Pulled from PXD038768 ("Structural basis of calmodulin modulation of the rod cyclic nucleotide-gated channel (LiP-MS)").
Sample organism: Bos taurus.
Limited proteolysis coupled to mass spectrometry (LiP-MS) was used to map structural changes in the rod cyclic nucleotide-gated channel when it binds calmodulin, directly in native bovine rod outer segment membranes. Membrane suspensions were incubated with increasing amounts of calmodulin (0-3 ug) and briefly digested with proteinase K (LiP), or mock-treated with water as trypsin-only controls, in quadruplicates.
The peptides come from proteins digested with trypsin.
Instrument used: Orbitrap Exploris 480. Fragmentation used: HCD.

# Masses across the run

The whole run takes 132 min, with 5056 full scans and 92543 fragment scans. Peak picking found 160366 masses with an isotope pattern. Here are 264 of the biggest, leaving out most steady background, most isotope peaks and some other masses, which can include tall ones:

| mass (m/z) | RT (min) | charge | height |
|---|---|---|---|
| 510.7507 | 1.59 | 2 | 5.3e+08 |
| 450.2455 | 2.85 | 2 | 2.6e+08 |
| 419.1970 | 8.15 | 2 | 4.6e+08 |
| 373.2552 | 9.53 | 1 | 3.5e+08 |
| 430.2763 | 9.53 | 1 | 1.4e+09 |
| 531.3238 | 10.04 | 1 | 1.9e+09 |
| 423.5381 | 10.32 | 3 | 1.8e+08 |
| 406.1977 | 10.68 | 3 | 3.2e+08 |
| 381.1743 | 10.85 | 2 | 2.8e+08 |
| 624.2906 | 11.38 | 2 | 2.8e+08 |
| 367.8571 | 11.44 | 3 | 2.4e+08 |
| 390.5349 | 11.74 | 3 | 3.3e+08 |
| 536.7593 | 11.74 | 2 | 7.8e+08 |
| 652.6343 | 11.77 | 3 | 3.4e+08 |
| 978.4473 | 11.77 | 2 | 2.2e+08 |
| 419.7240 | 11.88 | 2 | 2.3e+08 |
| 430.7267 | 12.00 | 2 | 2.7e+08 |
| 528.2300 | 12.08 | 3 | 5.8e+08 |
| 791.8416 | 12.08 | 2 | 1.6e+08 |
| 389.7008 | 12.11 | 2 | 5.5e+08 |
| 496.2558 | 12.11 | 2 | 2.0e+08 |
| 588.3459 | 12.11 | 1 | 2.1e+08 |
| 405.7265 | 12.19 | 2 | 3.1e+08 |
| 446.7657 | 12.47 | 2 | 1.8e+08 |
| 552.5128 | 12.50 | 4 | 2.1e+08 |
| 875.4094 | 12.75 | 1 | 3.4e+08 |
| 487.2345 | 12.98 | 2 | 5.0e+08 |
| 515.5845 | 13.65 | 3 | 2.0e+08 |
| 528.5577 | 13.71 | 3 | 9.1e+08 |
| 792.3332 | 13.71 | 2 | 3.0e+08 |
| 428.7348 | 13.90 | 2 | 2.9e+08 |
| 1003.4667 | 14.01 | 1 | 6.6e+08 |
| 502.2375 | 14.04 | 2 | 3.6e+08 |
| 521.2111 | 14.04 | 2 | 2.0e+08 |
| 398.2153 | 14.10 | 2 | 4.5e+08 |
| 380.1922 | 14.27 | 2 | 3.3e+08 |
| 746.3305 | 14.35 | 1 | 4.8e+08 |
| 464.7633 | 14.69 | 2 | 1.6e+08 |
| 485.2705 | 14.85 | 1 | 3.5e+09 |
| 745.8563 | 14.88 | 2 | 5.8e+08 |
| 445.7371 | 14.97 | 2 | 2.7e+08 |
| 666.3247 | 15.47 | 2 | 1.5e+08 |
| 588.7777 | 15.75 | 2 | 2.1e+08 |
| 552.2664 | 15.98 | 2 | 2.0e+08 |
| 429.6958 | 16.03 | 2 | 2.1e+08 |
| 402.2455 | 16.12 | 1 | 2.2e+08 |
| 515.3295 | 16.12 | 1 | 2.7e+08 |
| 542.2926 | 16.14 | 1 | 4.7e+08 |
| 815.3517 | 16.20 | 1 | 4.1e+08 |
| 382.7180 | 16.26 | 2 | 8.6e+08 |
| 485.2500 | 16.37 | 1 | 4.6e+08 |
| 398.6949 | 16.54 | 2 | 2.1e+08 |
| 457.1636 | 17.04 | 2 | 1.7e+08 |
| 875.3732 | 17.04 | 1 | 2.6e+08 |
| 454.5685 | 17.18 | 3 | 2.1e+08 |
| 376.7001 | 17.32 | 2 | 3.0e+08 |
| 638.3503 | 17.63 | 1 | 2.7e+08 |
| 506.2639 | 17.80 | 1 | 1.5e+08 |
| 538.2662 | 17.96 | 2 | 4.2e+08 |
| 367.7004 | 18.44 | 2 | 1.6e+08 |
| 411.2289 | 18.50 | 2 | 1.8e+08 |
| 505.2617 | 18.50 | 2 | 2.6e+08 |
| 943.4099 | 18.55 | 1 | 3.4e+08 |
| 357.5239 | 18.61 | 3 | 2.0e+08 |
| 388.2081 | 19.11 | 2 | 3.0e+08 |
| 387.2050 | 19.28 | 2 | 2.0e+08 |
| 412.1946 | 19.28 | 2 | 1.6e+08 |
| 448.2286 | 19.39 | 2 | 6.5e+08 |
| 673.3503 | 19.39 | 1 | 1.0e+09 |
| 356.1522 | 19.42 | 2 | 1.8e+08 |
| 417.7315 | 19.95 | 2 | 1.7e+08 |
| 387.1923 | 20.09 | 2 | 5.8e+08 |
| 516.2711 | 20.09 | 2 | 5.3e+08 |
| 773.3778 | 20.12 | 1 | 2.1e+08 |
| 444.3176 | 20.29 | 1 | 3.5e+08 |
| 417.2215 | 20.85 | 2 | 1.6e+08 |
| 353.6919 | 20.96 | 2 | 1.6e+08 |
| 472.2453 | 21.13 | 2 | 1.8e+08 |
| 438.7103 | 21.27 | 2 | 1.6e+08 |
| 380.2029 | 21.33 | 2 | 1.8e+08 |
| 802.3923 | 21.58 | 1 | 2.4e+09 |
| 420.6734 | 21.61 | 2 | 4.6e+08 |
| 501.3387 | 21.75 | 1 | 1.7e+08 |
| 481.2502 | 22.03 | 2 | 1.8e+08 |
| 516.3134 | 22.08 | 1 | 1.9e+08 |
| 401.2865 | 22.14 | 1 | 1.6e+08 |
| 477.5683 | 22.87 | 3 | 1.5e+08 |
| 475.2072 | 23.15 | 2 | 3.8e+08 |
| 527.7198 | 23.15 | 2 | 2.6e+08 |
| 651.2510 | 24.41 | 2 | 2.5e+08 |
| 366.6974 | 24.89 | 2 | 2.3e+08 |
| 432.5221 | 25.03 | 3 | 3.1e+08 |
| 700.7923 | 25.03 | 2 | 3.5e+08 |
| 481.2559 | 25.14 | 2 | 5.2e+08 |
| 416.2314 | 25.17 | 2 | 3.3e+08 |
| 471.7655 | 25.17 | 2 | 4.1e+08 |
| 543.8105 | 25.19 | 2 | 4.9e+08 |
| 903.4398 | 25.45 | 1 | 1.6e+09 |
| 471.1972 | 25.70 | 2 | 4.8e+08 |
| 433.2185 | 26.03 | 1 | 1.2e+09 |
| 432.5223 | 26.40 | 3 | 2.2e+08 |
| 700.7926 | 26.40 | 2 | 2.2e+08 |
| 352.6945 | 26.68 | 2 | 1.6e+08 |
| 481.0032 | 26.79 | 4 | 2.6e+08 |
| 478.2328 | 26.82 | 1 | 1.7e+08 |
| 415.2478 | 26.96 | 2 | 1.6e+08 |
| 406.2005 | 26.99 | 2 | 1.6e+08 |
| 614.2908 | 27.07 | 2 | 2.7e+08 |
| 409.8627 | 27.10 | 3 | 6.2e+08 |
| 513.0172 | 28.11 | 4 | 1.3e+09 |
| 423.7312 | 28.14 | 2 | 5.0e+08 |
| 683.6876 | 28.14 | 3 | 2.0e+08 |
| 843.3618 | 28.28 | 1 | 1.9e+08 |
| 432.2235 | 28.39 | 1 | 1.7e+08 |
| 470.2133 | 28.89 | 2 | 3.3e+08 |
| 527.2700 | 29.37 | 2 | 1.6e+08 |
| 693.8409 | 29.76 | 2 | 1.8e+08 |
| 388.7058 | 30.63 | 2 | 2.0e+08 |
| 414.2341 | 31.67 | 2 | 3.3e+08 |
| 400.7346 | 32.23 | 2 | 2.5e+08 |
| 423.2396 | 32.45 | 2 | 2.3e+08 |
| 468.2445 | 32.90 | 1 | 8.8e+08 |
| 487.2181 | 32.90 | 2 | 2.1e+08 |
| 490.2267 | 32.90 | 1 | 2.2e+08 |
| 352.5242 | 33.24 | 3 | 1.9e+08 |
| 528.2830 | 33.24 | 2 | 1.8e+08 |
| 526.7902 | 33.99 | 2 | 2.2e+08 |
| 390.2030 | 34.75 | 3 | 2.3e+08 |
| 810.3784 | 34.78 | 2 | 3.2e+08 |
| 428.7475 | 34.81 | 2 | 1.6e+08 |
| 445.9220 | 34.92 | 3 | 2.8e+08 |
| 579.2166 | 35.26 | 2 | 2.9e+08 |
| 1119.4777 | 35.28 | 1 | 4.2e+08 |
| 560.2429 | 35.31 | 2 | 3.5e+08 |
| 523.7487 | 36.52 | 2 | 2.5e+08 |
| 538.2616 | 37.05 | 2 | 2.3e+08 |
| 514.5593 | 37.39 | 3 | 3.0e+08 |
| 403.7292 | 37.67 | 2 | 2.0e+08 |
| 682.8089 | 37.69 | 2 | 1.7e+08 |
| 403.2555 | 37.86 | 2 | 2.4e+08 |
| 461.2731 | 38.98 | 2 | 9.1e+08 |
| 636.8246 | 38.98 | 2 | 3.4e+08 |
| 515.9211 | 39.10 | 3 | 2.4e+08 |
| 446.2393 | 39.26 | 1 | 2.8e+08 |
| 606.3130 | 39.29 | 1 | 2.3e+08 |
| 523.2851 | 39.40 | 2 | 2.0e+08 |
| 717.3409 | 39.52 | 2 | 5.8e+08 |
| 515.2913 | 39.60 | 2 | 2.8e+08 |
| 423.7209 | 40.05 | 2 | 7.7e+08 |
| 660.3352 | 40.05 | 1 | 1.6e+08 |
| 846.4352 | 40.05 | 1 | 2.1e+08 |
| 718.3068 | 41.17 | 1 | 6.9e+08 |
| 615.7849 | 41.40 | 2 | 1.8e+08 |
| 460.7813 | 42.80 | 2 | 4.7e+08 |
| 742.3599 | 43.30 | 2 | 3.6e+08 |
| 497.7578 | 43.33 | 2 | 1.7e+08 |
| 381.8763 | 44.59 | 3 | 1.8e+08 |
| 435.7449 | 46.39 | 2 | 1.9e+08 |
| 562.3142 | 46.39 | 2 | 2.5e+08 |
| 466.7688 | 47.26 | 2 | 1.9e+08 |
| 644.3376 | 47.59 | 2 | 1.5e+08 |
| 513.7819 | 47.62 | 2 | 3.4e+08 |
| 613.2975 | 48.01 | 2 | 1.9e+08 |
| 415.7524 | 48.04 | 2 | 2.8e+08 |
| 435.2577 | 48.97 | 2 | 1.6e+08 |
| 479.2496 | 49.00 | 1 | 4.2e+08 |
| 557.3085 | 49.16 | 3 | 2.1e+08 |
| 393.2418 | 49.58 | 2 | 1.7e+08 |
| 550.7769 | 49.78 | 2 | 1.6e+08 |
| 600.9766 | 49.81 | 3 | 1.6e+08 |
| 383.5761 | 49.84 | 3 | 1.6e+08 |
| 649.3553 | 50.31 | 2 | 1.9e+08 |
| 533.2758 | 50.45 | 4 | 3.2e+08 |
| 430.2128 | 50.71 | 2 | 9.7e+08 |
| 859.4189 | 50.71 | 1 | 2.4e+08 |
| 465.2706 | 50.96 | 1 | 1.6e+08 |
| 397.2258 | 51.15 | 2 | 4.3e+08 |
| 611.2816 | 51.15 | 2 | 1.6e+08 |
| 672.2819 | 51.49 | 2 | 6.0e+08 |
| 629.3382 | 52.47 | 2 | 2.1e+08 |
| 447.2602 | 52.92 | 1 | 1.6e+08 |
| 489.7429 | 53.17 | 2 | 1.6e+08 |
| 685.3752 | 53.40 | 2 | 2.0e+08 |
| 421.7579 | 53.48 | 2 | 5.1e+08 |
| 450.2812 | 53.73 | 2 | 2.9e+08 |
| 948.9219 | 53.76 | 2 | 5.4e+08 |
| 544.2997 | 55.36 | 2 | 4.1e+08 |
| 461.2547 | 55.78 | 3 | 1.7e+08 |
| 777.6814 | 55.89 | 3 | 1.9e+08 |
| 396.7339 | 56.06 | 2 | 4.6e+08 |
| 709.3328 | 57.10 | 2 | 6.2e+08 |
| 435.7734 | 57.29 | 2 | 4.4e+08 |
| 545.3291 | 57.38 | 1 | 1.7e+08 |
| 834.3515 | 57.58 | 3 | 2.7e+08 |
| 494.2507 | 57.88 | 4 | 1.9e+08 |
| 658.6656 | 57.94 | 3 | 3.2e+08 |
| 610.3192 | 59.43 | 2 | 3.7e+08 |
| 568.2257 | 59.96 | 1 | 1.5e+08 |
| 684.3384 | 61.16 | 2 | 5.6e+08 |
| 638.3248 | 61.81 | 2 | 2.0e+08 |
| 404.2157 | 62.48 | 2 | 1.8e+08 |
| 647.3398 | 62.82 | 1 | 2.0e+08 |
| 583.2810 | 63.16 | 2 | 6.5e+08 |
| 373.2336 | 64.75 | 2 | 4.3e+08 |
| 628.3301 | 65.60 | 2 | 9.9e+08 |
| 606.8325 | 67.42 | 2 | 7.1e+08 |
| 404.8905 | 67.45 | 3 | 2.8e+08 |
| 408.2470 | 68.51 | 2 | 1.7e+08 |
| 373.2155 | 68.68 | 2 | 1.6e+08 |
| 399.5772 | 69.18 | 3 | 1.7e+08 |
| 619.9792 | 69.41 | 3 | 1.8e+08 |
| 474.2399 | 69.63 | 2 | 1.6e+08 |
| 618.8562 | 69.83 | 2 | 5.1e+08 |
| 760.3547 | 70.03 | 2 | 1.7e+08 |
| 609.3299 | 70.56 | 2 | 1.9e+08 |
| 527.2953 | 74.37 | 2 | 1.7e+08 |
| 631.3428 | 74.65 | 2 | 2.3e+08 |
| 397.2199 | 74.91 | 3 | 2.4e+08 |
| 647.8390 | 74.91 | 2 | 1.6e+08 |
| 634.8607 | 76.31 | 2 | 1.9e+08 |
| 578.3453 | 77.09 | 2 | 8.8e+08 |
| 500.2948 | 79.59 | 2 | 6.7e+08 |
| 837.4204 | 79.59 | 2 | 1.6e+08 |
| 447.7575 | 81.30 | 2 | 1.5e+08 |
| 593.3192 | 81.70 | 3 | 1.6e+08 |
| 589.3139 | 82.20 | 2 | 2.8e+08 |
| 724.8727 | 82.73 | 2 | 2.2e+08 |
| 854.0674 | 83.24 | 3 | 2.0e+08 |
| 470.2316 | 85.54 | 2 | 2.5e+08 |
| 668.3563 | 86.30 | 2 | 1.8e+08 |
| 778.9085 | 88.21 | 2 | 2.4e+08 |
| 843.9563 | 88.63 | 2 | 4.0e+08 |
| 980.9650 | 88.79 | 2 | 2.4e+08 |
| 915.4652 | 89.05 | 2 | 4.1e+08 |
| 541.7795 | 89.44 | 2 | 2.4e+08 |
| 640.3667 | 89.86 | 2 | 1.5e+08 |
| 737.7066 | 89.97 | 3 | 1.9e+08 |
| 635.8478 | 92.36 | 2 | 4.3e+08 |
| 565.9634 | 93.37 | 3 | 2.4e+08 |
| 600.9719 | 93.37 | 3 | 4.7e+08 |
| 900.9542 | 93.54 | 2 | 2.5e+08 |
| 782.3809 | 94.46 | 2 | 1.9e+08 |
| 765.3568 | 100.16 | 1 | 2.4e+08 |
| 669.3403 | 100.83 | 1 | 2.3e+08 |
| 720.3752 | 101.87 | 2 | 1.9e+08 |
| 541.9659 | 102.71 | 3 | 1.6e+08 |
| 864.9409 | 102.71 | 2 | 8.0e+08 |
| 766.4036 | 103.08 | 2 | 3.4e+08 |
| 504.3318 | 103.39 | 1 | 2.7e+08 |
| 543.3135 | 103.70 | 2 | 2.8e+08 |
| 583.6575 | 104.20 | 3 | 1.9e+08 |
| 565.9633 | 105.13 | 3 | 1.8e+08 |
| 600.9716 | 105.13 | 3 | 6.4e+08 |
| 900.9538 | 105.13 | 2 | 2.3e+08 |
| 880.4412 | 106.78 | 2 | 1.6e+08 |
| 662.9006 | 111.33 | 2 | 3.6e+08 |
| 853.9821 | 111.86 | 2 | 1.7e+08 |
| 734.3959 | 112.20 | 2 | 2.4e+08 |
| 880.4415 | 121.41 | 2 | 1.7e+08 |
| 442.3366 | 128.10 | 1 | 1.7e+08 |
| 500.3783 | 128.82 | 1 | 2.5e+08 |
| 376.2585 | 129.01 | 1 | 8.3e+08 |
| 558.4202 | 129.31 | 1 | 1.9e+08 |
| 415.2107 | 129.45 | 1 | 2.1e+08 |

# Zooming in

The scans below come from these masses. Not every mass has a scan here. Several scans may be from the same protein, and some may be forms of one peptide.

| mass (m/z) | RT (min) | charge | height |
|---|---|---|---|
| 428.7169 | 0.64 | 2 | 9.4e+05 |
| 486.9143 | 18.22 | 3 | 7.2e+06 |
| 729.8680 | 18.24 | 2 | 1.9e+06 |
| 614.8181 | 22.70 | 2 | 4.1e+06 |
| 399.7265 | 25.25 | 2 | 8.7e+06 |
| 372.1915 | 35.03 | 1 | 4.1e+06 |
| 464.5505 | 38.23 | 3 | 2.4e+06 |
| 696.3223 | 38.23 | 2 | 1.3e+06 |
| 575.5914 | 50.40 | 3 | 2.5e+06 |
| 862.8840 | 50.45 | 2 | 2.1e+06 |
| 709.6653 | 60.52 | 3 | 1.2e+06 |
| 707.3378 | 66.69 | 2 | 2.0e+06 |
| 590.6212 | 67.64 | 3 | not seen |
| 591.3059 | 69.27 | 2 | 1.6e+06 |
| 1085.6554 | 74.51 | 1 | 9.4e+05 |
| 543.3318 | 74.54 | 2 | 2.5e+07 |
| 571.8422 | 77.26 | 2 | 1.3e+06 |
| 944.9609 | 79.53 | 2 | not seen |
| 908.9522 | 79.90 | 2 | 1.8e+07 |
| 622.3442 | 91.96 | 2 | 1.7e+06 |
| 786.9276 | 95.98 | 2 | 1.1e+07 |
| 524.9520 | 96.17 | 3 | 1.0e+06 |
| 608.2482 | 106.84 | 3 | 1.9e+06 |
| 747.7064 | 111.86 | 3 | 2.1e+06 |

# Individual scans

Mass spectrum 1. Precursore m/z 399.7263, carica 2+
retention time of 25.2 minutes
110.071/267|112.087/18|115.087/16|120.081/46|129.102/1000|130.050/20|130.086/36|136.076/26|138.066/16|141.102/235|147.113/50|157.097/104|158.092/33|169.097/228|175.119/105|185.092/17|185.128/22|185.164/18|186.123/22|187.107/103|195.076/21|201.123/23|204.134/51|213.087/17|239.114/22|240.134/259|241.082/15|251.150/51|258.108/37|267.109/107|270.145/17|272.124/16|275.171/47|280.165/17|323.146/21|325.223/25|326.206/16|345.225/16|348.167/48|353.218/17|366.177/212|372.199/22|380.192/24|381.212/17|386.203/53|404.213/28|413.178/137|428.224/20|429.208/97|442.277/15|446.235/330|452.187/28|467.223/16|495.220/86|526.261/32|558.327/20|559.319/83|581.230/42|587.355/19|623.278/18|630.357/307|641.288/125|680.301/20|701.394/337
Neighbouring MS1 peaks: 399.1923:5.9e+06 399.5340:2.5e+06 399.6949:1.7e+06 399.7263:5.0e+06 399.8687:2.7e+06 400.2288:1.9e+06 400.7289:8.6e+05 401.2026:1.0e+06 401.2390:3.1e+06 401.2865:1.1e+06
Top candidate: PAALPSSR (prob. 0.99)
Source protein: NADH dehydrogenase [ubiquinone] iron-sulfur protein 7, mitochondrial (NDUFS7, P42026)
Ions assigned: Imm-R-NH3 112.087 | a(2) 141.102 | y(1)-NH3 158.092 | b(2) 169.097 | y(1) 175.119 | b(3) 240.134 | internal-PSS 272.124 | y(5)²⁺ 280.165 | a(4) 325.223 | b(4) 353.218 | y(4)-H2O 428.224 | y(4)-NH3 429.208 | y(4) 446.235 | y(5) 559.319 | y(6) 630.357 | y(7) 701.394

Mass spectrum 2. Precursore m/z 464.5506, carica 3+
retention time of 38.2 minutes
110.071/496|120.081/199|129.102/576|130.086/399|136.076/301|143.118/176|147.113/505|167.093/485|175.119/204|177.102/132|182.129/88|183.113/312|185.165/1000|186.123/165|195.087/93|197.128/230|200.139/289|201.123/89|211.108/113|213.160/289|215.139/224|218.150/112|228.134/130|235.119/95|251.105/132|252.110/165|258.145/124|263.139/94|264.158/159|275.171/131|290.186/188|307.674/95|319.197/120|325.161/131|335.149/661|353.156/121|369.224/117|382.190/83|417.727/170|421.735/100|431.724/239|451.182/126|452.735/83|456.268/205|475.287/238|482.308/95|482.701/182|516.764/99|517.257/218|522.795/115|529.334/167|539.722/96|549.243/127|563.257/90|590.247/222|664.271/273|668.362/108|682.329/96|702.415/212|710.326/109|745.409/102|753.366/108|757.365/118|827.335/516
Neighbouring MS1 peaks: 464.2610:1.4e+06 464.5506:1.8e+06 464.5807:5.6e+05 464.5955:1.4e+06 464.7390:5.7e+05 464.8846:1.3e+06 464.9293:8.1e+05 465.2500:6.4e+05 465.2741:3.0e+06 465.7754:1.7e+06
Top candidate: VITGGHYDVDC[Carbamidomethyl]R (prob. 0.99)
Source protein: Transmembrane emp24 domain-containing protein 7 (TMED7, A4IFT6)
Ions assigned: Imm-H 110.071 | Imm-Y 136.076 | y(1) 175.119 | a(2) 185.165 | b(2) 213.160 | internal-GGH 252.110 | y(2) 335.149 | internal-TGGH 353.156 | y(7)²⁺ 482.701 | y(9)²⁺ 539.722 | y(4) 549.243 | y(10)²⁺ 590.247 | y(5) 664.271 | y(6) 827.335

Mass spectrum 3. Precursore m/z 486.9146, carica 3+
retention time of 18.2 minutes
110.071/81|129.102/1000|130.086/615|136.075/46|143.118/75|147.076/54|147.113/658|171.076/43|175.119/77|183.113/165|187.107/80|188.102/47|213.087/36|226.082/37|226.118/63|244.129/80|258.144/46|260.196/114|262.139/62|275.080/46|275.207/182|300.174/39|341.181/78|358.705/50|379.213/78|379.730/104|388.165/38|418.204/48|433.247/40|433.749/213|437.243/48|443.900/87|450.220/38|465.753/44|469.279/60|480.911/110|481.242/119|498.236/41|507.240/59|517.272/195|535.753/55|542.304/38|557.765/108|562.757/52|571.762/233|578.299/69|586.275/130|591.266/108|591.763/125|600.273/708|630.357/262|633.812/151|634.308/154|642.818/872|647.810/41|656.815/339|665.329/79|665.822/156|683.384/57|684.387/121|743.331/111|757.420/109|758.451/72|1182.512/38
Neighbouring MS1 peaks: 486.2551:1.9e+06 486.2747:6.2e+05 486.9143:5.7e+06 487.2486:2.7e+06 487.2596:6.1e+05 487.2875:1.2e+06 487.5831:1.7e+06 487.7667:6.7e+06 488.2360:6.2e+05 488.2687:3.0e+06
Top candidate: ENREVDRNEGLK (prob. 0.99)
Source protein: Ras-related protein Rab-18 (RAB18, Q0IIG8)
Ions assigned: y(1)-H2O 129.102 | y(1)-NH3 130.086 | y(1) 147.113 | b(2)-H2O 226.082 | y(2) 260.196 | y(6)²⁺ 358.705 | y(11)³⁺ 443.900 | b(7)²⁺ 450.220 | y(8)²⁺ 465.753 | prec-H2O³⁺ 480.911 | prec-NH3³⁺ 481.242 | b(8)-H2O²⁺ 498.236 | b(8)²⁺ 507.240 | b(9)-H2O²⁺ 562.757 | b(9)²⁺ 571.762 | b(10)-H2O²⁺ 591.266 | b(10)-NH3²⁺ 591.763 | b(10)²⁺ 600.273 | b(11)-H2O²⁺ 647.810 | b(11)²⁺ 656.815 | b(6) 743.331 | b(10)-NH3 1182.512

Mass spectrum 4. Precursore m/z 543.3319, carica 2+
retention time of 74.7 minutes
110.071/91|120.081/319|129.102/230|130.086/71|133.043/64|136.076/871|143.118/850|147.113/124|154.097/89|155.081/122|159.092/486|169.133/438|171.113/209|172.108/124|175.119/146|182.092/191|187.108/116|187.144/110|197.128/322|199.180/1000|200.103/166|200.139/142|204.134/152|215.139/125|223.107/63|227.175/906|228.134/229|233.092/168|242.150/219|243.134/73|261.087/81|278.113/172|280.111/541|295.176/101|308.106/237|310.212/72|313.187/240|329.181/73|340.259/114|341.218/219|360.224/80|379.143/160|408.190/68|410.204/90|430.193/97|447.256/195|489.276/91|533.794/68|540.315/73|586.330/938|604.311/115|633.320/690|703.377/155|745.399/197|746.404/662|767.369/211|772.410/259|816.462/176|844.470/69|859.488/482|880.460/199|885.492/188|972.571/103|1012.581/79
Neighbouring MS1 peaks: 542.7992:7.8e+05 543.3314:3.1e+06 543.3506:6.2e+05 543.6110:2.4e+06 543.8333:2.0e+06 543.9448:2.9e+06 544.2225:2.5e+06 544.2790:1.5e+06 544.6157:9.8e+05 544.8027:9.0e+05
Top candidate: ILIIGESGVGK (prob. 0.99)
Source protein: Ras-related protein Rab-18 (RAB18, Q0IIG8)
Ions assigned: y(1)-H2O 129.102 | y(1)-NH3 130.086 | y(1) 147.113 | y(2)-NH3 187.108 | a(2) 199.180 | y(2) 204.134 | b(2) 227.175 | b(3) 340.259 | y(4) 360.224 | y(5) 447.256 | y(7) 633.320 | y(8) 746.404 | y(9) 859.488 | y(10) 972.571

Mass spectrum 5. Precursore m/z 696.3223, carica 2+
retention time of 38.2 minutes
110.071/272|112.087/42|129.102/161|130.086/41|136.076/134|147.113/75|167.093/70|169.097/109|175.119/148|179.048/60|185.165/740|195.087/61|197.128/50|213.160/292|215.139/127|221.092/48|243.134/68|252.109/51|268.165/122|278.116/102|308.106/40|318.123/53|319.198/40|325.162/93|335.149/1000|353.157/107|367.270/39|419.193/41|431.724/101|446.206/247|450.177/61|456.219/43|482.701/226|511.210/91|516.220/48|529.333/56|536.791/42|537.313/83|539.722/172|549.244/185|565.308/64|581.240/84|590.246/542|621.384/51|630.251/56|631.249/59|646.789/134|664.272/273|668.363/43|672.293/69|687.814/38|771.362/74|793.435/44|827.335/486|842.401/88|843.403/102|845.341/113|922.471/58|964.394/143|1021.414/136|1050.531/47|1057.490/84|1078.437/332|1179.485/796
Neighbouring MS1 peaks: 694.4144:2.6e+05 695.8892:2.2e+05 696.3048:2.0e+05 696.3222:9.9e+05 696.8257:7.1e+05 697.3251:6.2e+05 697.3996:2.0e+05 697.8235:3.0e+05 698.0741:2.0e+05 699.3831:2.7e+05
Same neutral mass as scan 2, at another charge and at about the same time. Recurring here: scan 2's y(1), y(2), y(4), y(5), y(6), y(7)²⁺, y(9)²⁺ and y(10)²⁺.
Top candidate: VITGGHYDVDC[Carbamidomethyl]R (prob. 0.99)
Source protein: Transmembrane emp24 domain-containing protein 7 (TMED7, A4IFT6)
Ions assigned: Imm-H 110.071 | Imm-R-NH3 112.087 | Imm-Y 136.076 | internal-GH-CO 167.093 | y(1) 175.119 | a(2) 185.165 | internal-GH 195.087 | internal-IT-H2O 197.128 | b(2) 213.160 | internal-IT 215.139 | internal-GGH 252.109 | y(2)-NH3 318.123 | y(2) 335.149 | internal-TGGH 353.157 | y(3) 450.177 | y(7)²⁺ 482.701 | y(8)²⁺ 511.210 | a(6) 537.313 | y(9)²⁺ 539.722 | y(4) 549.244 | b(6) 565.308 | y(10)-H2O²⁺ 581.240 | y(10)²⁺ 590.246 | y(11)²⁺ 646.789 | y(5) 664.272 | prec-NH3²⁺ 687.814 | y(6) 827.335 | b(8) 843.403 | y(7) 964.394 | y(8) 1021.414 | b(10) 1057.490 | y(9) 1078.437 | y(10) 1179.485

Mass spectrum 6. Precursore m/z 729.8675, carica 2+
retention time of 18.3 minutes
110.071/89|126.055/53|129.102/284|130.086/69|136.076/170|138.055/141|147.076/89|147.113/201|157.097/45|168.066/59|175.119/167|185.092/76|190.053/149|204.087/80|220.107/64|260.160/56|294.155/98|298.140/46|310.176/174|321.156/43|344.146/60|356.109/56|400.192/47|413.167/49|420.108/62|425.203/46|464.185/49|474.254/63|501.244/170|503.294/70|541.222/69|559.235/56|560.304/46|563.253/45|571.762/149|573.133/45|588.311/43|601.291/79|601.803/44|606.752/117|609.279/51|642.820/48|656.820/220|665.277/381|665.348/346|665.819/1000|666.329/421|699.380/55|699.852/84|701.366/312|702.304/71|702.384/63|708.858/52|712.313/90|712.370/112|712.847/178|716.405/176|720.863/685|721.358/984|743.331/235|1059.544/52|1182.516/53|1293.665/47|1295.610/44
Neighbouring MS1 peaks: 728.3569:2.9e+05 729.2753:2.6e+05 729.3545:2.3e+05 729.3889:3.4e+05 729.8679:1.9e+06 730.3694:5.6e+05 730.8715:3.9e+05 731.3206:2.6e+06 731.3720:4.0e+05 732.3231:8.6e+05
The same neutral mass as scan 3, in a different charge state and at about the same time. The peaks in common include scan 3's b(6), b(9)²⁺, b(11)²⁺ and y(1).
Top candidate: ENREVDRNEGLK (prob. 0.99)
Source protein: Ras-related protein Rab-18 (RAB18, Q0IIG8)
Ions assigned: y(1)-H2O 129.102 | y(1)-NH3 130.086 | y(1) 147.113 | internal-EVD 344.146 | b(3) 400.192 | y(5) 560.304 | b(9)-NH3²⁺ 563.253 | b(9)²⁺ 571.762 | b(11)²⁺ 656.820 | y(11)²⁺ 665.348 | y(6)-NH3 699.380 | y(6) 716.405 | prec-H2O²⁺ 720.863 | prec-NH3²⁺ 721.358 | b(6) 743.331 | y(9) 1059.544 | b(10)-NH3 1182.516

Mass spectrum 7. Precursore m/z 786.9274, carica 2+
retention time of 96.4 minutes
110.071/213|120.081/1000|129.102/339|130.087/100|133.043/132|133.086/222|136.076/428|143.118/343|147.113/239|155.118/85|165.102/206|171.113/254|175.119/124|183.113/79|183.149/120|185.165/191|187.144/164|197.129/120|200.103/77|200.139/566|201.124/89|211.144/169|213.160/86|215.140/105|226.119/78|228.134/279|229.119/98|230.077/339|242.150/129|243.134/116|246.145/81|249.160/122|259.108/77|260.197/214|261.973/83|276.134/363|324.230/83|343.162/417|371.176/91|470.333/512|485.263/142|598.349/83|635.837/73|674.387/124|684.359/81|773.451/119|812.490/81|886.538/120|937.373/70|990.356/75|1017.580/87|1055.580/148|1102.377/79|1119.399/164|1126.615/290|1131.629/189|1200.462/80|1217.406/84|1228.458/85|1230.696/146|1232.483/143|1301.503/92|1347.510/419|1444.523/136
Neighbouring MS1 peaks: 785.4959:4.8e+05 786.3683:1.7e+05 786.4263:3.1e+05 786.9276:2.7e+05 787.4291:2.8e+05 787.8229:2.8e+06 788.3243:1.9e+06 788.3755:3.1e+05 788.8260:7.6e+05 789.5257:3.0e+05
Top candidate: NDIVNMLVGNKIDK (prob. 0.98)
Source protein: Ras-related protein Rab-18 (RAB18, Q0IIG8)
Ions assigned: y(1)-H2O 129.102 | y(1)-NH3 130.087 | y(1) 147.113 | b(2) 230.077 | b(3) 343.162 | y(6) 674.387 | y(7) 773.451 | y(8) 886.538 | y(9) 1017.580 | y(10) 1131.629 | y(11) 1230.696

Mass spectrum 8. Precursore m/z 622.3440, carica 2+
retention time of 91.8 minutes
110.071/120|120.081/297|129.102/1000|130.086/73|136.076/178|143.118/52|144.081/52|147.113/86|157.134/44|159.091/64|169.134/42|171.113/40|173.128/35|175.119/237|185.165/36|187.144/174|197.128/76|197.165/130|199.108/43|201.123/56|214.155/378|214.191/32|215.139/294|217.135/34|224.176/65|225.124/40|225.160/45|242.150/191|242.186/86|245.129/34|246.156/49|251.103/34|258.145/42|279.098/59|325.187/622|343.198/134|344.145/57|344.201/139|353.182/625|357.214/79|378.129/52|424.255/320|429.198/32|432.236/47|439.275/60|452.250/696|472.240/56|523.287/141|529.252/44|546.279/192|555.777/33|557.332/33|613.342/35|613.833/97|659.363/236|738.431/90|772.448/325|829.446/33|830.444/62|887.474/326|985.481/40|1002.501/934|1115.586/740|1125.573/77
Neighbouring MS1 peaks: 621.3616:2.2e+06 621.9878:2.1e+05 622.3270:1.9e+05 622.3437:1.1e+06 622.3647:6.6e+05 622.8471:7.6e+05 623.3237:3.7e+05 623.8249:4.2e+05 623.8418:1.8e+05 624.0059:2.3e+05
Top candidate: KLDDLINWAR (prob. 0.99)
Source protein: NADH dehydrogenase [ubiquinone] iron-sulfur protein 7, mitochondrial (NDUFS7, P42026)
Ions assigned: Imm-W 159.091 | y(1) 175.119 | a(2) 214.191 | b(2)-H2O 224.176 | b(2)-NH3 225.160 | b(2) 242.186 | y(2) 246.156 | internal-LDD 344.145 | b(3) 357.214 | y(3) 432.236 | b(4) 472.240 | y(4)-NH3 529.252 | y(4) 546.279 | prec-H2O²⁺ 613.342 | prec-NH3²⁺ 613.833 | y(5) 659.363 | y(6) 772.448 | y(7) 887.474 | y(8)-NH3 985.481 | y(8) 1002.501 | y(9) 1115.586

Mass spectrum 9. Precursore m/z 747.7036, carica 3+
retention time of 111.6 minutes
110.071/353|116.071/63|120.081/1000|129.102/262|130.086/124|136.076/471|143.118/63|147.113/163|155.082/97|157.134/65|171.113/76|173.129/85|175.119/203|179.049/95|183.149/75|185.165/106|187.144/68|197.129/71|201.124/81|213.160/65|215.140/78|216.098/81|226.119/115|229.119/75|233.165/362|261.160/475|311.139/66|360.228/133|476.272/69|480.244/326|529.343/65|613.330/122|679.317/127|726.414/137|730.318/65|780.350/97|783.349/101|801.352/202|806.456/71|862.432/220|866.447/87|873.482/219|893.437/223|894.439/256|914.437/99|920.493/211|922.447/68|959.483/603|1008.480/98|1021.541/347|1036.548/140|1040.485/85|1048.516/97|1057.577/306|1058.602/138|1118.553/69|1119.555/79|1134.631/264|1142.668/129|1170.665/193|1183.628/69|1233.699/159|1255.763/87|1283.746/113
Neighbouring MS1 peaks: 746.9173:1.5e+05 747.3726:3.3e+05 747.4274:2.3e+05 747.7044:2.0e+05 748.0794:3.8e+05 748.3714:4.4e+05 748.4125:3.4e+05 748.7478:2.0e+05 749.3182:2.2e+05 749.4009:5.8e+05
Top candidate: SQEHFTALGSFYFLHESLK (prob. 0.99)
Source protein: inositol-polyphosphate 5-phosphatase (INPP5A, A0ABI0NNB6)
Ions assigned: Imm-H 110.071 | Imm-F 120.081 | y(1)-H2O 129.102 | y(1)-NH3 130.086 | Imm-Y 136.076 | y(1) 147.113 | b(2) 216.098 | y(4) 476.272 | y(5) 613.330 | y(6) 726.414 | b(6) 730.318 | b(7)-H2O 783.349 | b(7) 801.352 | y(7) 873.482 | b(8) 914.437 | y(8) 1036.548 | b(10)-H2O 1040.485

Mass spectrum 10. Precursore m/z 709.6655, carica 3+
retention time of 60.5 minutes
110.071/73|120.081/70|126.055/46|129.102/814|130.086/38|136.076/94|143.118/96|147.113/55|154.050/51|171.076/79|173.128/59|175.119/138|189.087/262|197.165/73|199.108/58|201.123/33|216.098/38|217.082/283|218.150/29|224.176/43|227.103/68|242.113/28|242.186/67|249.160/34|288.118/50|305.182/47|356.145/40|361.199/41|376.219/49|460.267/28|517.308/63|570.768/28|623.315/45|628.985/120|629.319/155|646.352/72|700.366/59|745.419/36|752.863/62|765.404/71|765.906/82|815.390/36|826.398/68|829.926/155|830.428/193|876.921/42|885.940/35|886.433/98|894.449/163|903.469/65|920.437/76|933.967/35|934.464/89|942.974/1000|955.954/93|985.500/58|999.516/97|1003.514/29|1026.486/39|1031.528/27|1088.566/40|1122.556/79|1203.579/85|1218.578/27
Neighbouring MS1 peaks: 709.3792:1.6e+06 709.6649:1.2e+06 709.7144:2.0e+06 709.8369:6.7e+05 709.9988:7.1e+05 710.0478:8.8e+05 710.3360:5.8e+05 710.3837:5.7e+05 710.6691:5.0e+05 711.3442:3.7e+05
Top candidate: SEASTFSASHHVAYFEASAK (prob. 0.99)
Source protein: RAS related (RRAS, Q2TBH2)
Ions assigned: Imm-H 110.071 | Imm-F 120.081 | y(1)-H2O 129.102 | y(1)-NH3 130.086 | Imm-Y 136.076 | y(1) 147.113 | a(2) 189.087 | y(2)-NH3 201.123 | b(2) 217.082 | y(2) 218.150 | b(3) 288.118 | y(3) 305.182 | y(4) 376.219 | y(14)²⁺ 752.863 | y(7) 815.390 | y(15)²⁺ 826.398 | y(16)²⁺ 876.921 | y(8) 886.433 | y(17)²⁺ 920.437 | y(18)²⁺ 955.954 | y(9) 985.500 | y(10) 1122.556

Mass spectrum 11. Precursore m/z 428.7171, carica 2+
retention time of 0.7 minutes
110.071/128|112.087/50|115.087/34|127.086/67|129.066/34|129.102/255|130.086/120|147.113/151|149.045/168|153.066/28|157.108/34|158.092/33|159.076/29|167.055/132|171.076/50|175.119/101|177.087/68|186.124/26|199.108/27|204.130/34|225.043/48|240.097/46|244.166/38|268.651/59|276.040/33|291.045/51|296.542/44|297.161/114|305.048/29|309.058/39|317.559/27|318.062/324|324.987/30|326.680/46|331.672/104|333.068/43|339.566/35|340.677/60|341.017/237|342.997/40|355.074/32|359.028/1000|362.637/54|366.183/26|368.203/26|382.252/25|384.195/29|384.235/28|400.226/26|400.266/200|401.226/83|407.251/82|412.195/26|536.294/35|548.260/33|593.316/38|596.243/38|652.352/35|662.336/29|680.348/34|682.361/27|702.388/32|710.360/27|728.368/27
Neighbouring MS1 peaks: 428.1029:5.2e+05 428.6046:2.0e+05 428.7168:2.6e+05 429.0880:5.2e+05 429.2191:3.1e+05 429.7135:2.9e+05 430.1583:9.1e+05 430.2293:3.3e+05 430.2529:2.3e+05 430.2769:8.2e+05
Top candidate: RLHEGSSA (prob. 0.95)
Source protein: Septin 9 (SEPTIN9, A0A3Q1MB56)
Ions assigned: Imm-H 110.071 | Imm-R-NH3 112.087 | y(2)-H2O 159.076 | y(2) 177.087 | b(4)²⁺ 268.651 | b(5)²⁺ 297.161 | b(6)-H2O²⁺ 331.672 | b(6)²⁺ 340.677 | b(7)²⁺ 384.195 | b(3) 407.251 | b(4) 536.294 | b(5) 593.316 | a(6) 652.352 | b(6)-H2O 662.336 | b(6) 680.348

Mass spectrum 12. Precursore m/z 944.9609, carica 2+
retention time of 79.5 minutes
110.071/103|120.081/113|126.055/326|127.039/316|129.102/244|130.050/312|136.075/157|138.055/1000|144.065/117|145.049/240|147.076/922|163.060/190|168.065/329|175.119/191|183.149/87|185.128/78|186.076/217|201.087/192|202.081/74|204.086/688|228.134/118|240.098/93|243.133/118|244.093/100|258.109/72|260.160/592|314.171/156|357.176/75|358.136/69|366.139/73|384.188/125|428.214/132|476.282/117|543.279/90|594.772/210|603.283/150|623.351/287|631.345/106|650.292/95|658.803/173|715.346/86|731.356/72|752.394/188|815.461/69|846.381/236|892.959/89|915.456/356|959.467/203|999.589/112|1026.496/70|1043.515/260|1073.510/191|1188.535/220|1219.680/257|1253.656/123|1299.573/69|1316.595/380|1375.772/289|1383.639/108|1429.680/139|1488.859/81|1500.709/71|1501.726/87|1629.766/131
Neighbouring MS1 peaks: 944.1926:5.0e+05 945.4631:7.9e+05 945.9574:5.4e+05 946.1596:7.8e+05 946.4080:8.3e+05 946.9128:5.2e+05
Top candidate: KLEGDSTDLNDQIAELQ (prob. 0.99)
Source protein: Myosin-9 (MYH9, F1MQ37)
Ions assigned: y(1)-NH3 130.050 | y(1) 147.076 | y(2)-NH3 243.133 | y(2) 260.160 | internal-IAE 314.171 | internal-DQI 357.176 | internal-NDQ 358.136 | internal-DQIA 428.214 | b(5) 543.279 | b(11)²⁺ 594.772 | b(12)-NH3²⁺ 650.292 | b(12)²⁺ 658.803 | b(13)²⁺ 715.346 | b(7) 731.356 | b(8) 846.381 | b(9) 959.467 | b(10) 1073.510 | b(11) 1188.535 | b(12)-NH3 1299.573 | b(12) 1316.595 | b(13) 1429.680 | b(14) 1500.709 | b(15) 1629.766

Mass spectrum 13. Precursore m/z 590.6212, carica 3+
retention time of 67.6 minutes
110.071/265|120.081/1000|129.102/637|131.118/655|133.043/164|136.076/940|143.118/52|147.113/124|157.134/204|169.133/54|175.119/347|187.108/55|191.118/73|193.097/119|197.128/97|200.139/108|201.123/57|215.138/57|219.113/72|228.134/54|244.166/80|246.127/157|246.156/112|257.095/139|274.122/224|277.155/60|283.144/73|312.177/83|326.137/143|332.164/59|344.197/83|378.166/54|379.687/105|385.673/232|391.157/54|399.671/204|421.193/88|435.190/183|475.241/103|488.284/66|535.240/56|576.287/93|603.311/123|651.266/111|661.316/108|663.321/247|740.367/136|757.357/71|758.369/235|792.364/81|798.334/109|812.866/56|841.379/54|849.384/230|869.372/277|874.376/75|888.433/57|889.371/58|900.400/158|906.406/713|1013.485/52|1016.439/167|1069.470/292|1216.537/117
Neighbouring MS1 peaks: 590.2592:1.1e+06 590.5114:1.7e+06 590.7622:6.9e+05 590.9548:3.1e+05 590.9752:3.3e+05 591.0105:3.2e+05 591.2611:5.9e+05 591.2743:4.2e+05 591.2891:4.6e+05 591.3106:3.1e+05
Top candidate: KQELEEIC[Carbamidomethyl]HDLEAR (prob. 0.99)
Source protein: Myosin-9 (MYH9, F1MQ37)
Ions assigned: Imm-H 110.071 | b(2)-H2O²⁺ 120.081 | Imm-C(cam) 133.043 | y(1) 175.119 | y(2) 246.156 | y(4) 488.284 | y(5) 603.311 | y(6) 740.367 | y(12)²⁺ 757.357 | y(13)-NH3²⁺ 812.866 | y(7) 900.400 | y(8) 1013.485
Probably co-isolated: LC[Carbamidomethyl]PGAHC[Carbamidomethyl]QFAFYGGESTYHR (4+), giving b(2) 274.122 | y(2) 312.177 | y(3) 475.241 | y(4) 576.287 | y(5) 663.321 | y(6) 792.364 | y(7) 849.384 | y(8) 906.406 | y(9) 1069.470 | y(10) 1216.537

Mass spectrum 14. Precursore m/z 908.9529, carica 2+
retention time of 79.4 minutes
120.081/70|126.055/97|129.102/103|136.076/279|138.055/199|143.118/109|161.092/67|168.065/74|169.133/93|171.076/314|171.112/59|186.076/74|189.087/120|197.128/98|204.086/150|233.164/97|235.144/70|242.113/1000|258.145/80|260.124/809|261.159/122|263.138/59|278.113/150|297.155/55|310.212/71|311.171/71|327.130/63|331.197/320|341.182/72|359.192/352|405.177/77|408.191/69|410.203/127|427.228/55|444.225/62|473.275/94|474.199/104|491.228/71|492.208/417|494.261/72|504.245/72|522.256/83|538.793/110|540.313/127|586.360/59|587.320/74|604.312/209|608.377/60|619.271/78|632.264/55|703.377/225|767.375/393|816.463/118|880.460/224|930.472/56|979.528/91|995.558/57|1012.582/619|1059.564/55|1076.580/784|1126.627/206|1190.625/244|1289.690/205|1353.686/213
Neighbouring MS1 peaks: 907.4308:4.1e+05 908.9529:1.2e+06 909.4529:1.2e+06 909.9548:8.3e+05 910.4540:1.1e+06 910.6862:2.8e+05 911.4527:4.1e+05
Top candidate: no peptide assigned

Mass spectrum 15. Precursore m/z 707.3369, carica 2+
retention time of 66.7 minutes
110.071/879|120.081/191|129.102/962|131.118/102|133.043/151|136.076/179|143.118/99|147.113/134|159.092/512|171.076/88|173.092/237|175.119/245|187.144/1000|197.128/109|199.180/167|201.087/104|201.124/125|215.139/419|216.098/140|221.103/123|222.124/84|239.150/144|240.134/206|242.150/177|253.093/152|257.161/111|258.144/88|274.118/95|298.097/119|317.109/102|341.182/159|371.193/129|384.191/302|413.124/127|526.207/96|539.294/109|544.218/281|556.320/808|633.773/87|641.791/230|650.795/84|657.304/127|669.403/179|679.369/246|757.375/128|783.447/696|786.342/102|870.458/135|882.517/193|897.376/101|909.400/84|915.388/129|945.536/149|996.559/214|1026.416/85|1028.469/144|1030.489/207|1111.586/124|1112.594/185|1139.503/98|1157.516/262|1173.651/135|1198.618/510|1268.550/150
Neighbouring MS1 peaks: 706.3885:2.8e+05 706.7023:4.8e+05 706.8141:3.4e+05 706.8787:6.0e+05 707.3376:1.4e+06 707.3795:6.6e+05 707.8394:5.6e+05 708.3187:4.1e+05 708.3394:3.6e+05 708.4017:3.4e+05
Against scan 13, this peptide measures about 356.18 Da lighter. Shifted by that mass: that scan's y(6) to 384.191 (y(3) here), y(7) to 544.218 (y(4) here), y(8) to 657.304 (y(5) here).
Top candidate: KQELEEIC[Carbamidomethyl]HDL (prob. 0.99)
Source protein: Myosin-9 (MYH9, F1MQ37)
Ions assigned: Imm-H 110.071 | Imm-C(cam) 133.043 | b(2)-H2O 239.150 | b(2)-NH3 240.134 | b(2) 257.161 | internal-QEL 371.193 | y(3) 384.191 | internal-C[Carbamidomethyl]HD 413.124 | y(4)-H2O 526.207 | y(4) 544.218 | b(10)²⁺ 641.791 | y(5) 657.304 | b(6) 757.375 | y(6) 786.342 | b(7) 870.458 | y(7)-H2O 897.376 | y(7) 915.388 | y(8) 1028.469 | b(8) 1030.489 | y(9)-H2O 1139.503 | y(9) 1157.516 | y(10)-NH3 1268.550

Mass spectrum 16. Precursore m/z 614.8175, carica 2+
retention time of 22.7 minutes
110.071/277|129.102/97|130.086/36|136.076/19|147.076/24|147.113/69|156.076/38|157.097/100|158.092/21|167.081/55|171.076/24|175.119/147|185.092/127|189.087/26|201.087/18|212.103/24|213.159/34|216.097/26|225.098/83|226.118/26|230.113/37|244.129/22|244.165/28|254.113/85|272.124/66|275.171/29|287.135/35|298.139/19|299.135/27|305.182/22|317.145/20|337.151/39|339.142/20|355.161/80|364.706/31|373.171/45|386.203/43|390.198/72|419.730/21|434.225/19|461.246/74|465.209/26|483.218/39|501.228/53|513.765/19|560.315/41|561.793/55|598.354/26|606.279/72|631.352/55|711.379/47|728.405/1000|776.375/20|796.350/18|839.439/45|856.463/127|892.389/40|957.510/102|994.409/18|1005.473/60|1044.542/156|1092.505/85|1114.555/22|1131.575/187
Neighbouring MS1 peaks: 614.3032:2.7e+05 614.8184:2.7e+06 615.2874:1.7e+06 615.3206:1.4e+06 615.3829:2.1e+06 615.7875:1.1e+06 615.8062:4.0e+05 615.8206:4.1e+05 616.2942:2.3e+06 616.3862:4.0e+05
Top candidate: PSSTQPAVSQAR (prob. 0.99)
Source protein: NADH dehydrogenase [ubiquinone] iron-sulfur protein 7, mitochondrial (NDUFS7, P42026)
Ions assigned: a(2) 157.097 | y(1)-NH3 158.092 | b(2)-H2O 167.081 | internal-ST-H2O 171.076 | y(1) 175.119 | b(2) 185.092 | internal-ST 189.087 | internal-TQ-H2O 212.103 | internal-SQ 216.097 | internal-QP 226.118 | internal-TQ 230.113 | a(3) 244.129 | b(3)-H2O 254.113 | b(3) 272.124 | internal-SQA 287.135 | internal-STQ-H2O 299.135 | internal-STQ 317.145 | b(4)-H2O 355.161 | y(7)²⁺ 364.706 | b(4) 373.171 | internal-AVSQ 386.203 | y(8)-H2O²⁺ 419.730 | y(4) 461.246 | b(5)-H2O 483.218 | b(5) 501.228 | y(10)-H2O²⁺ 513.765 | y(5) 560.315 | y(6) 631.352 | y(7)-NH3 711.379 | y(7) 728.405 | y(8)-NH3 839.439 | y(8) 856.463 | y(9) 957.510 | y(10) 1044.542 | y(11)-NH3 1114.555 | y(11) 1131.575

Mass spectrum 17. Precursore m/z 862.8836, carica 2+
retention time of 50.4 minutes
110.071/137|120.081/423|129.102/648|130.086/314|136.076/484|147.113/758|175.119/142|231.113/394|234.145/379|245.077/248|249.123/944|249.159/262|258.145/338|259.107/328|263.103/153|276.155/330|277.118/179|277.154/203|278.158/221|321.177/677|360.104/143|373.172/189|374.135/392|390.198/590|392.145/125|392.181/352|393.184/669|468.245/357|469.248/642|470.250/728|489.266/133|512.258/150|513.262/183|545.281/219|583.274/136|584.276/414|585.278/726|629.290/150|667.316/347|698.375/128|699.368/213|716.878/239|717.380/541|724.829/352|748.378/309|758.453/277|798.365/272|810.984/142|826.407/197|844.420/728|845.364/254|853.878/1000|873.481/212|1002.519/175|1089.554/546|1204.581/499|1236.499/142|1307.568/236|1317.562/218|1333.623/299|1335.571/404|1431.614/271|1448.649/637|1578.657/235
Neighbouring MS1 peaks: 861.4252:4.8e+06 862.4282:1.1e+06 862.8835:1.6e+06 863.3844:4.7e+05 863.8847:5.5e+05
Top candidate: EFDEDSEDRLVNEK (prob. 0.99)
Source protein: Septin 9 (SEPTIN9, A0A3Q1MB56)
Ions assigned: Imm-F 120.081 | y(1)-H2O 129.102 | y(1)-NH3 130.086 | y(1) 147.113 | internal-DE 245.077 | a(2) 249.123 | y(2)-H2O 258.145 | b(2)-H2O 259.107 | internal-FD 263.103 | y(2) 276.155 | b(2) 277.118 | internal-DED 360.104 | y(3)-NH3 373.172 | b(3)-H2O 374.135 | y(3) 390.198 | b(3) 392.145 | y(4) 489.266 | y(9)²⁺ 545.281 | y(11)²⁺ 667.316 | y(12)²⁺ 724.829 | y(6) 758.453 | y(13)²⁺ 798.365 | prec-H2O²⁺ 853.878 | y(7) 873.481 | y(8) 1002.519 | y(9) 1089.554 | y(10) 1204.581 | b(10) 1236.499 | a(11) 1307.568 | b(11)-H2O 1317.562 | y(11) 1333.623 | b(11) 1335.571 | b(12)-H2O 1431.614 | y(12) 1448.649 | b(13) 1578.657

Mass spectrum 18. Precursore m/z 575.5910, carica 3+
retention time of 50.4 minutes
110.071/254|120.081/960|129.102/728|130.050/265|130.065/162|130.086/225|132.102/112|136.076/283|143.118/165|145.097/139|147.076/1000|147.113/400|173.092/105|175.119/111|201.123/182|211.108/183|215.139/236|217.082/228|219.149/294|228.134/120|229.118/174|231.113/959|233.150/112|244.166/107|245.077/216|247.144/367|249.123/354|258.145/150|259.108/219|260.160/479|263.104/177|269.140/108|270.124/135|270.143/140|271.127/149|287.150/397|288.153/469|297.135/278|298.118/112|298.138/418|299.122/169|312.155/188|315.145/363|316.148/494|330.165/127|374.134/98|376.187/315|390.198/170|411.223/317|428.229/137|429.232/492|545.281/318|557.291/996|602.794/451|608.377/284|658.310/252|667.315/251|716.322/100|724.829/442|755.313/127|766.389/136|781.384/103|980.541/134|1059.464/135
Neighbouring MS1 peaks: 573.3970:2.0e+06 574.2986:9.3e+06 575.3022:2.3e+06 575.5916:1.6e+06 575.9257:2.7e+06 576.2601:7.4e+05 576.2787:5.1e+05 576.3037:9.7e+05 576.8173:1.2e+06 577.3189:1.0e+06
The same neutral mass as scan 17, in a different charge state and at about the same time. Recurring here: scan 17's y(1), y(3), y(9)²⁺, y(11)²⁺ and y(12)²⁺.
Top candidate: EFDEDSEDRLVNEK (prob. 0.90)
Source protein: Septin 9 (SEPTIN9, A0A3Q1MB56)
Ions assigned: Imm-F 120.081 | y(1)-H2O 129.102 | y(1)-NH3 130.086 | y(1) 147.113 | a(2) 249.123 | y(2)-H2O 258.145 | b(2)-H2O 259.108 | b(3)-H2O 374.134 | y(3) 390.198 | y(9)²⁺ 545.281 | y(10)²⁺ 602.794 | y(11)-H2O²⁺ 658.310 | y(11)²⁺ 667.315 | y(12)-NH3²⁺ 716.322 | y(12)²⁺ 724.829

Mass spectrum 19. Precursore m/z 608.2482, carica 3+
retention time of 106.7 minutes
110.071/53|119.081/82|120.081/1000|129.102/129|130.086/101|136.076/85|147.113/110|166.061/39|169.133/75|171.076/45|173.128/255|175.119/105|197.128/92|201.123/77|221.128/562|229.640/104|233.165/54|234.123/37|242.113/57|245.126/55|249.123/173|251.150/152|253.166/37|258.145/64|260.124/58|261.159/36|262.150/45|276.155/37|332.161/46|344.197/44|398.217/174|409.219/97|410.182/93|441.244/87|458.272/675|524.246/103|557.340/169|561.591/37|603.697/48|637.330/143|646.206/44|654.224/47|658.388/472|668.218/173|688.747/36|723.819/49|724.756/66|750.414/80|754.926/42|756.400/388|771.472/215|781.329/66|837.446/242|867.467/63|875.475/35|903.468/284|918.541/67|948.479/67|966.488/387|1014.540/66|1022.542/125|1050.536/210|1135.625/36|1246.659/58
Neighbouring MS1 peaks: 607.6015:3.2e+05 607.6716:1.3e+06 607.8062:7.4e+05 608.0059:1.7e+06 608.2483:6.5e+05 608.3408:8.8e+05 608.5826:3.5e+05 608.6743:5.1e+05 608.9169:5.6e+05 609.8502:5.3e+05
Top candidate: TC[Carbamidomethyl]DGVQC[Carbamidomethyl]AFEELVEK with a calcium ion in place of two protons (+37.947 Da) (unlocalised) (prob. 0.40)
Source protein: Ras-related protein Rab-18 (RAB18, Q0IIG8), if the peptide is right
Ions assigned: Imm-F 120.081 | y(1)-H2O 129.102 | y(1)-NH3 130.086 | y(1) 147.113 | y(2)-H2O 258.145 | y(2) 276.155 | y(12)²⁺ 723.819 | y(13)²⁺ 781.329

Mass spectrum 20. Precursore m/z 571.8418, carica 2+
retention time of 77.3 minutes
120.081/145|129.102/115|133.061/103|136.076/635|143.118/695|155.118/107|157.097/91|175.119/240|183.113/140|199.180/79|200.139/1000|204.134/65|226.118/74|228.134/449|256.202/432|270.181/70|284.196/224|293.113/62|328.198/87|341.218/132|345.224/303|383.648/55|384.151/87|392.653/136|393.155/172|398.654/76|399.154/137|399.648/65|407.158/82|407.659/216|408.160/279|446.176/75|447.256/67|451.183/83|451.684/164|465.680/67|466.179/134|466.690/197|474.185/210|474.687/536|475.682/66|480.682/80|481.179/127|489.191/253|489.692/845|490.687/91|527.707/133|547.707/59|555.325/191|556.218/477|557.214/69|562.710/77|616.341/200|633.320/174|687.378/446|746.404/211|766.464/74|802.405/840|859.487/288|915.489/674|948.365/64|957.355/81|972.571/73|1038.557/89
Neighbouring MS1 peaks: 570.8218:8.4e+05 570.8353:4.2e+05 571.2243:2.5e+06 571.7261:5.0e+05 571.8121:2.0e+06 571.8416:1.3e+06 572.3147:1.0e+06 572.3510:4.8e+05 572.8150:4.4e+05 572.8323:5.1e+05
Compared with scan 4, the neutral mass is about 57.02 Da heavier. Shared peaks include scan 4's y(2), y(5), y(7), y(8), y(9) and y(10). Moved by the same mass: that scan's b(2) to 284.196.
Top candidate: [Carbamidomethyl]-ILIIGESGVGK (prob. 0.65)
Source protein: Ras-related protein Rab-18 (RAB18, Q0IIG8), if the peptide is right
Ions assigned: y(1)-H2O 129.102 | a(1) 143.118 | y(2) 204.134 | a(2) 256.202 | b(2) 284.196 | y(5) 447.256 | y(7) 633.320 | y(8) 746.404 | y(9) 859.487 | y(10) 972.571

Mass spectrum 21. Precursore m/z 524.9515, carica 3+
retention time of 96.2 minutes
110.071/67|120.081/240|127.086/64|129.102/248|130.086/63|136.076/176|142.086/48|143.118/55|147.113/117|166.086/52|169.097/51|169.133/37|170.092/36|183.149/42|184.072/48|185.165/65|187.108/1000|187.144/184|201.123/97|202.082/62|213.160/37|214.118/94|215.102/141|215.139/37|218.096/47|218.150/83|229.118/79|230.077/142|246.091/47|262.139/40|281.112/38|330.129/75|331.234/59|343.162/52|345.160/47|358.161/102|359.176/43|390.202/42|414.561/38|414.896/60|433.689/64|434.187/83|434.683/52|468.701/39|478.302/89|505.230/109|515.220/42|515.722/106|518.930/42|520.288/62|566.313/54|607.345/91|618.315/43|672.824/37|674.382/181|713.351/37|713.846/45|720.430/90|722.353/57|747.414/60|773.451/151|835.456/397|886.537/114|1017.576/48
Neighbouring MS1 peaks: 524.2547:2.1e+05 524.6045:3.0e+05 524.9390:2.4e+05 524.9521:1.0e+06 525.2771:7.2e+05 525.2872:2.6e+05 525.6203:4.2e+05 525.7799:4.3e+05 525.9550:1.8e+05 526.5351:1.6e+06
Same neutral mass as scan 7, at another charge and at about the same time. The peaks in common include scan 7's b(2), b(3), y(1), y(6), y(7), y(8) and y(9).
Top candidate: NDIVNMLVGNKIDK (prob. 0.99)
Source protein: Ras-related protein Rab-18 (RAB18, Q0IIG8)
Ions assigned: y(1)-H2O 129.102 | y(1)-NH3 130.086 | y(1) 147.113 | a(2) 202.082 | b(2) 230.077 | y(2) 262.139 | b(3) 343.162 | y(10)²⁺ 566.313 | y(6) 674.382 | y(7) 773.451 | y(8) 886.537 | y(9) 1017.576
Probably co-isolated: DVDLEFLAK (2+), giving b(2) 215.102 | y(2) 218.150 | b(3) 330.129 | y(3) 331.234 | y(4) 478.302 | y(5) 607.345 | y(6) 720.430 | y(7) 835.456

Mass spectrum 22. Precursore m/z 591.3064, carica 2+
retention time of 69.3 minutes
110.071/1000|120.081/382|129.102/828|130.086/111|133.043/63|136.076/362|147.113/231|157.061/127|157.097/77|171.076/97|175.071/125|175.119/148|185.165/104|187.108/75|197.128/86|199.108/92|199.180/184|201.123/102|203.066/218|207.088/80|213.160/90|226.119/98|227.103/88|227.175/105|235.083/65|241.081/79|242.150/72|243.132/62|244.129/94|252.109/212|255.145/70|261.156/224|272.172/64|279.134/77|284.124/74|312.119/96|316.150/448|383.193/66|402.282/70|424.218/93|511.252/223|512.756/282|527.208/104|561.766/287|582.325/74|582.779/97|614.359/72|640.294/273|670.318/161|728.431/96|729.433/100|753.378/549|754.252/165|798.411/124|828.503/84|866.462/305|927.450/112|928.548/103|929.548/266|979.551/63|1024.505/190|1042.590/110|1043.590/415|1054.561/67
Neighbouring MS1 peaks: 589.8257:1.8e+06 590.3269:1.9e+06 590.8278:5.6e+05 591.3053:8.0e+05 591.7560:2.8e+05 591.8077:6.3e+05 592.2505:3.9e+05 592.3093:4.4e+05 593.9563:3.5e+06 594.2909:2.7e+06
Top candidate: SDLLLESYNK (prob. 0.99)
Source protein: Myosin-9 (MYH9, F1MQ37)
Ions assigned: y(1)-H2O 129.102 | y(1)-NH3 130.086 | Imm-Y 136.076 | y(1) 147.113 | a(2) 175.071 | b(2) 203.066 | y(2)-NH3 244.129 | y(2) 261.156 | b(3) 316.150 | y(3) 424.218 | y(4) 511.252 | y(5) 640.294 | y(6) 753.378 | y(7) 866.462 | y(8) 979.551

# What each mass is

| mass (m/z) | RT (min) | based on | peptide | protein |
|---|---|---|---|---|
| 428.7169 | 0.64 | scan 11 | RLHEGSSA | SEPTIN9 |
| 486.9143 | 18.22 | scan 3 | ENREVDRNEGLK | RAB18 |
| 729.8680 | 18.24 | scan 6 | ENREVDRNEGLK | RAB18 |
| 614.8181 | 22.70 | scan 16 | PSSTQPAVSQAR | NDUFS7 |
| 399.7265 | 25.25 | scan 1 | PAALPSSR | NDUFS7 |
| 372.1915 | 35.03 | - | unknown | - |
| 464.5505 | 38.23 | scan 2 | VITGGHYDVDC[Carbamidomethyl]R | TMED7 |
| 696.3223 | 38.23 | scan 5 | VITGGHYDVDC[Carbamidomethyl]R | TMED7 |
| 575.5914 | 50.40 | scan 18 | EFDEDSEDRLVNEK | SEPTIN9 |
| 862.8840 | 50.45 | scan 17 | EFDEDSEDRLVNEK | SEPTIN9 |
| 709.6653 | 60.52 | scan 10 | SEASTFSASHHVAYFEASAK | RRAS |
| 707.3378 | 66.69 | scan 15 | KQELEEIC[Carbamidomethyl]HDL | MYH9 |
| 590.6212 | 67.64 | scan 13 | KQELEEIC[Carbamidomethyl]HDLEAR | MYH9 |
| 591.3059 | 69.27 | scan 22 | SDLLLESYNK | MYH9 |
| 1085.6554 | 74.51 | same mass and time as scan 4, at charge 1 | ILIIGESGVGK | RAB18 |
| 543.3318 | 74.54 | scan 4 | ILIIGESGVGK | RAB18 |
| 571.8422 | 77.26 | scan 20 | [Carbamidomethyl]-ILIIGESGVGK (uncertain) | RAB18, if the peptide is right |
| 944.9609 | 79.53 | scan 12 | KLEGDSTDLNDQIAELQ | MYH9 |
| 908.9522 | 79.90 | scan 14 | unknown | - |
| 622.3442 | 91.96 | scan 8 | KLDDLINWAR | NDUFS7 |
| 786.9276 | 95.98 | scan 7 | NDIVNMLVGNKIDK | RAB18 |
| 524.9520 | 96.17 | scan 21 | NDIVNMLVGNKIDK | RAB18 |
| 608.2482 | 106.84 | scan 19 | TC[Carbamidomethyl]DGVQC[Carbamidomethyl]AFEELVEK + a calcium ion in place of two protons (+37.947 Da) (site open) (only a guess) | RAB18, if the peptide is right |
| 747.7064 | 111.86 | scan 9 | SQEHFTALGSFYFLHESLK | INPP5A |

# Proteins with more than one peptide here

- Scans 1, 8 and 16: 3 peptides of NADH dehydrogenase [ubiquinone] iron-sulfur protein 7, mitochondrial (NDUFS7, P42026). These scans cover residues 38-49, 55-62 and 69-78 of its 216 residues.
- Scans 3, 4, 6, 7 and 21: 3 peptides of Ras-related protein Rab-18 (RAB18, Q0IIG8). These scans cover residues 11-21 and 113-138 of its 206 residues. Scans 19 and 20 may belong here too.
- Scans 11, 17 and 18: 2 peptides of Septin 9 (SEPTIN9, A0A3Q1MB56). These scans cover residues 476-489 and 563-570 of its 585 residues.
- Scans 12, 13, 15 and 22: 4 peptides of Myosin-9 (MYH9, F1MQ37). These scans cover residues 290-299, 910-923 and 1052-1068 of its 1965 residues.